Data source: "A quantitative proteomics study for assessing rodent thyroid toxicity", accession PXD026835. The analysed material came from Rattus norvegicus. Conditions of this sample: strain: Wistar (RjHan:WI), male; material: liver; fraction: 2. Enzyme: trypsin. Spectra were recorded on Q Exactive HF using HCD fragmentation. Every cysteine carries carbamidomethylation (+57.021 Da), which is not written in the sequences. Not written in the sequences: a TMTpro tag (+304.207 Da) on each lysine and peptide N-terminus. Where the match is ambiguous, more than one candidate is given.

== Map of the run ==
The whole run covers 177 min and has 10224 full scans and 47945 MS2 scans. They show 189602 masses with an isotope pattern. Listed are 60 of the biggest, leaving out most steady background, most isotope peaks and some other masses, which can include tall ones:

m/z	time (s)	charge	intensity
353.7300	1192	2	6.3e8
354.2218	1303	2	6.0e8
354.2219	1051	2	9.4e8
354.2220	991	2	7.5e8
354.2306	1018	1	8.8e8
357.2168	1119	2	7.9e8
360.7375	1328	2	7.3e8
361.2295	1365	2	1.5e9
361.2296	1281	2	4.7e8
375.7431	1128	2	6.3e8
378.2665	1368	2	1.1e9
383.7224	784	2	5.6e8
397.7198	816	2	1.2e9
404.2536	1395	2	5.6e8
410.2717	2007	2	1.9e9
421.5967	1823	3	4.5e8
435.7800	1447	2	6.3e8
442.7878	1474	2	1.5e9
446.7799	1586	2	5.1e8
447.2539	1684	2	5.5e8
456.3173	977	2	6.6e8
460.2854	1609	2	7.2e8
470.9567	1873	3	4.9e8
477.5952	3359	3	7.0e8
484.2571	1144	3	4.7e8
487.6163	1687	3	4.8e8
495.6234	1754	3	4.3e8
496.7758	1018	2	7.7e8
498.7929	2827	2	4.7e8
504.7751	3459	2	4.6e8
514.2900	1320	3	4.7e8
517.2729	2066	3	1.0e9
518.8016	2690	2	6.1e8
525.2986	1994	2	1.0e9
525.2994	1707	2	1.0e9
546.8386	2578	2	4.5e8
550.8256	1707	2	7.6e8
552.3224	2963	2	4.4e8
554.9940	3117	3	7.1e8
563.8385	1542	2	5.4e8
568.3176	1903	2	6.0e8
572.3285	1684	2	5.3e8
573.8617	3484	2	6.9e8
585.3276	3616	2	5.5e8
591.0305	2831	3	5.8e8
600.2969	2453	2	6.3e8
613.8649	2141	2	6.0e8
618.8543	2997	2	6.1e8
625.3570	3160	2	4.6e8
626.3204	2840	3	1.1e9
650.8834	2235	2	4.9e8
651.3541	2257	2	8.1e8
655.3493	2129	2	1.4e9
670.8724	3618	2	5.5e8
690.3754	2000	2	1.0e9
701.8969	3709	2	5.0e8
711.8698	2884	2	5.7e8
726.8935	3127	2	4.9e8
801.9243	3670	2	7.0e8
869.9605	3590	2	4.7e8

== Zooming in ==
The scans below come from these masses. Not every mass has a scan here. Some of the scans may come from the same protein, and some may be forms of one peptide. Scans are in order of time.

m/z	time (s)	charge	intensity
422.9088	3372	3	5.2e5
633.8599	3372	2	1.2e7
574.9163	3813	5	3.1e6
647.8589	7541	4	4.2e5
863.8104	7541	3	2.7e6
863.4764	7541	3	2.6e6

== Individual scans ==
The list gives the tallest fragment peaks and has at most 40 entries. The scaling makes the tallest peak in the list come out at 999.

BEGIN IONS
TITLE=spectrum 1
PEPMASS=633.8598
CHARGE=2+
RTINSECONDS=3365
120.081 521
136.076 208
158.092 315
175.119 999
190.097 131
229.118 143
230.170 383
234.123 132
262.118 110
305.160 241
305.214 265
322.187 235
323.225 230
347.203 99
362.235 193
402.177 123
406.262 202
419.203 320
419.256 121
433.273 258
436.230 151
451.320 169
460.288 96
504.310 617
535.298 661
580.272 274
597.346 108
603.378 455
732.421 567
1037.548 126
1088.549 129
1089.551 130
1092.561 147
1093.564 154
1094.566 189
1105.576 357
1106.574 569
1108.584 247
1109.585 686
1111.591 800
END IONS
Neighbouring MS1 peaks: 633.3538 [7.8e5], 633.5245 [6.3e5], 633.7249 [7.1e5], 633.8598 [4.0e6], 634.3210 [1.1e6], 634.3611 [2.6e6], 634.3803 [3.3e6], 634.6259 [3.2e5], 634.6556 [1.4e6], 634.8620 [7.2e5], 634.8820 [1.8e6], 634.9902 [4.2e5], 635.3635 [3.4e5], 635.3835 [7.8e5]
Fragment annotation:
imm(F): 120.081
y1-17: 158.092
y1: 175.119
int VE: 229.118
int NF-28: 234.123
int NF: 262.118
y2-17: 305.160
tag ion: 305.214
y2: 322.187
b1: 362.235
y3-17: 419.203
b2: 433.273
y3: 436.230
b3: 504.310
y4: 535.298
b4: 603.378
b5: 732.421
Ranked matches: {"GAAVEVNFR": "99%"}

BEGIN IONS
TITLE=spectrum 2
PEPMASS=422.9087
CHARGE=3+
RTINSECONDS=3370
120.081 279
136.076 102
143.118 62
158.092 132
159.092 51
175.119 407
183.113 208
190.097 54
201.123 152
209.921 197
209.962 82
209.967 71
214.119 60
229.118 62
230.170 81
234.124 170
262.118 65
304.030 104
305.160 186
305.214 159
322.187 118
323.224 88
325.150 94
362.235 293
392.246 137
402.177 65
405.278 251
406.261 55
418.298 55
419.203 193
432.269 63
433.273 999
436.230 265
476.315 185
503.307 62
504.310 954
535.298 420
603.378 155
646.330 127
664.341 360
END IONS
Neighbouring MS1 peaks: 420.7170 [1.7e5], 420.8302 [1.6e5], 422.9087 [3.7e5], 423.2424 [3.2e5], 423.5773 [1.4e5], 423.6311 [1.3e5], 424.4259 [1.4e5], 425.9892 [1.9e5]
Same neutral mass as scan 1, in a different charge state and at about the same time. Recurring here: scan 1's b1, b2, b3, b4, y1, y2, y3 and y4.
Fragment annotation:
imm(F): 120.081
y1-17: 158.092
y1: 175.119
int VE-28: 201.123
int VN: 214.119
int VE: 229.118
int NF-28: 234.124
int NF: 262.118
y2-17: 305.160
tag ion: 305.214
y2: 322.187
b1: 362.235
a2: 405.278
y3-17: 419.203
b2: 433.273
y3: 436.230
a3: 476.315
b3: 504.310
y4: 535.298
b4: 603.378
y5-18: 646.330
y5: 664.341
Ranked matches: {"GAAVEVNFR": "99%"}

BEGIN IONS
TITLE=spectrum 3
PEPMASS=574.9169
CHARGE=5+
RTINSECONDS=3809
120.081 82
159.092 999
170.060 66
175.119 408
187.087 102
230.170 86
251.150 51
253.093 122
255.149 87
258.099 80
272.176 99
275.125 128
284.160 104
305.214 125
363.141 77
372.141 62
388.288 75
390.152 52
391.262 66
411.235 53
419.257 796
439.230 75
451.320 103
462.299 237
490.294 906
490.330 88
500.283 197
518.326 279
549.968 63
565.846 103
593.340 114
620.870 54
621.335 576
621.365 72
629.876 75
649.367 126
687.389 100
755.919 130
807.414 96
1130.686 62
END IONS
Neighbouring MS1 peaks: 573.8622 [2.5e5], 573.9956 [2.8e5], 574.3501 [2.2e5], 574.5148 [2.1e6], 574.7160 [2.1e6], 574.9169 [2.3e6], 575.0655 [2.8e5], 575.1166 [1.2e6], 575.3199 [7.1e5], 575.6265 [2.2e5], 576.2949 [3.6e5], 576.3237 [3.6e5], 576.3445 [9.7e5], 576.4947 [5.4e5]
Fragment annotation:
imm(W): 159.092
y1: 175.119
int IH: 251.150
int HD: 253.093
int HH: 275.125
tag ion: 305.214
int HHD: 390.152
a1: 391.262
b1: 419.257
int STIH: 439.230
a2: 462.299
b2: 490.294
y4: 500.283
y11(3+): 549.968
y7(2+): 565.846
a3: 593.340
y8-18(2+): 620.870
b3: 621.335
y8-17(2+): 621.365
y8(2+): 629.876
y9(2+): 687.389
y10(2+): 755.919
b4: 807.414
y7: 1130.686
Ranked matches: {"NAMWLSTIHHDQPTKPLDR at M+2": "99%"}

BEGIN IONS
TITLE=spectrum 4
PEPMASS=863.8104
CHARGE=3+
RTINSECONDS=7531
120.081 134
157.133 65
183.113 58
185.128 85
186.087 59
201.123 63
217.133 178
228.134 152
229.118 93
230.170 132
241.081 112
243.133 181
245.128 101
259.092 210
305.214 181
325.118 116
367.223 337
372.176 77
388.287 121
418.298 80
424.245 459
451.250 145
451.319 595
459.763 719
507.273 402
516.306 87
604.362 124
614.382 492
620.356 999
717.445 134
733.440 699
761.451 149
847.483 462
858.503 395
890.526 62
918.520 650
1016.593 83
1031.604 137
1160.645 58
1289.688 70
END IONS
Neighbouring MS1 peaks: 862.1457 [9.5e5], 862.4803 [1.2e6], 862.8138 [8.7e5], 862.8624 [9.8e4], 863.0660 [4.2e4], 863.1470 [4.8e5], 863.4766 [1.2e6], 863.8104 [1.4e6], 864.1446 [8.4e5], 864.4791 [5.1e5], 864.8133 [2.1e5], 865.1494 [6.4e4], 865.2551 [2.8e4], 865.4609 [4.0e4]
Fragment annotation:
imm(F): 120.081
int AL-28: 157.133
int AL: 185.128
int NA: 186.087
int DL-28: 201.123
int PF-28: 217.133
int LN: 228.134
int DL: 229.118
int EE-18: 241.081
int LE: 243.133
int PF: 245.128
int EE: 259.092
tag ion: 305.214
int LEE: 372.176
y1: 451.319
b2: 507.273
y2: 614.382
b3: 620.356
b4: 733.440
y3: 761.451
b5: 847.483
y4: 858.503
a6: 890.526
b6: 918.520
b7: 1031.604
b8: 1160.645
b9: 1289.688
Ranked matches: {"SDLLNALEEVIDNPFYK at M+1": "99%"}

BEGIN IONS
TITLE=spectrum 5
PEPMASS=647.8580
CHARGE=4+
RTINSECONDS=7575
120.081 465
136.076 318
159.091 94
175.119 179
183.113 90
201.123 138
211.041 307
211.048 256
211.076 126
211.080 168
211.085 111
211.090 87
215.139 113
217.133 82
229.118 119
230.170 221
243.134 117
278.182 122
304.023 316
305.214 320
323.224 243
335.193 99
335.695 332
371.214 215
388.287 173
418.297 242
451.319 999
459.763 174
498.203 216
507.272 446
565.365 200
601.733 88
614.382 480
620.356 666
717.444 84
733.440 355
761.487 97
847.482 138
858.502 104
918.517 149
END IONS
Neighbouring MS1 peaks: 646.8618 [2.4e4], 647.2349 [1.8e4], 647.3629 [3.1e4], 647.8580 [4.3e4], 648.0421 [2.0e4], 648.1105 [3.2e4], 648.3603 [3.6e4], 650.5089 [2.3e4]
Fragment annotation:
imm(F): 120.081
imm(Y): 136.076
int DL-28: 201.123
int LE-28: 215.139
int DL: 229.118
int LE: 243.134
tag ion: 305.214
y1: 451.319
b2: 507.272
y2: 614.382
b3: 620.356
b4: 733.440
b5: 847.482
y4: 858.502
b6: 918.517
Ranked matches: {"SDLLNALEEVIDNPFYK": "99%"}

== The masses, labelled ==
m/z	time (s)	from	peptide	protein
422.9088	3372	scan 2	GAAVEVNFR	Ugt2b15
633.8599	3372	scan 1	GAAVEVNFR	Ugt2b15
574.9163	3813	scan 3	NAMWLSTIHHDQPTKPLDR at M+2	Ugt2b15
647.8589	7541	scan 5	SDLLNALEEVIDNPFYK	Ugt2b15
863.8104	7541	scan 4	SDLLNALEEVIDNPFYK at M+1	Ugt2b15
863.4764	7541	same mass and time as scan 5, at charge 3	SDLLNALEEVIDNPFYK	Ugt2b15

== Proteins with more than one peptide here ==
- Scans 1, 2, 3, 4 and 5: 3 peptides of UDP-glucuronosyltransferase 2B15 (Ugt2b15, P36511). These scans cover residues 411-419, 424-440 and 442-460 of its 530 residues.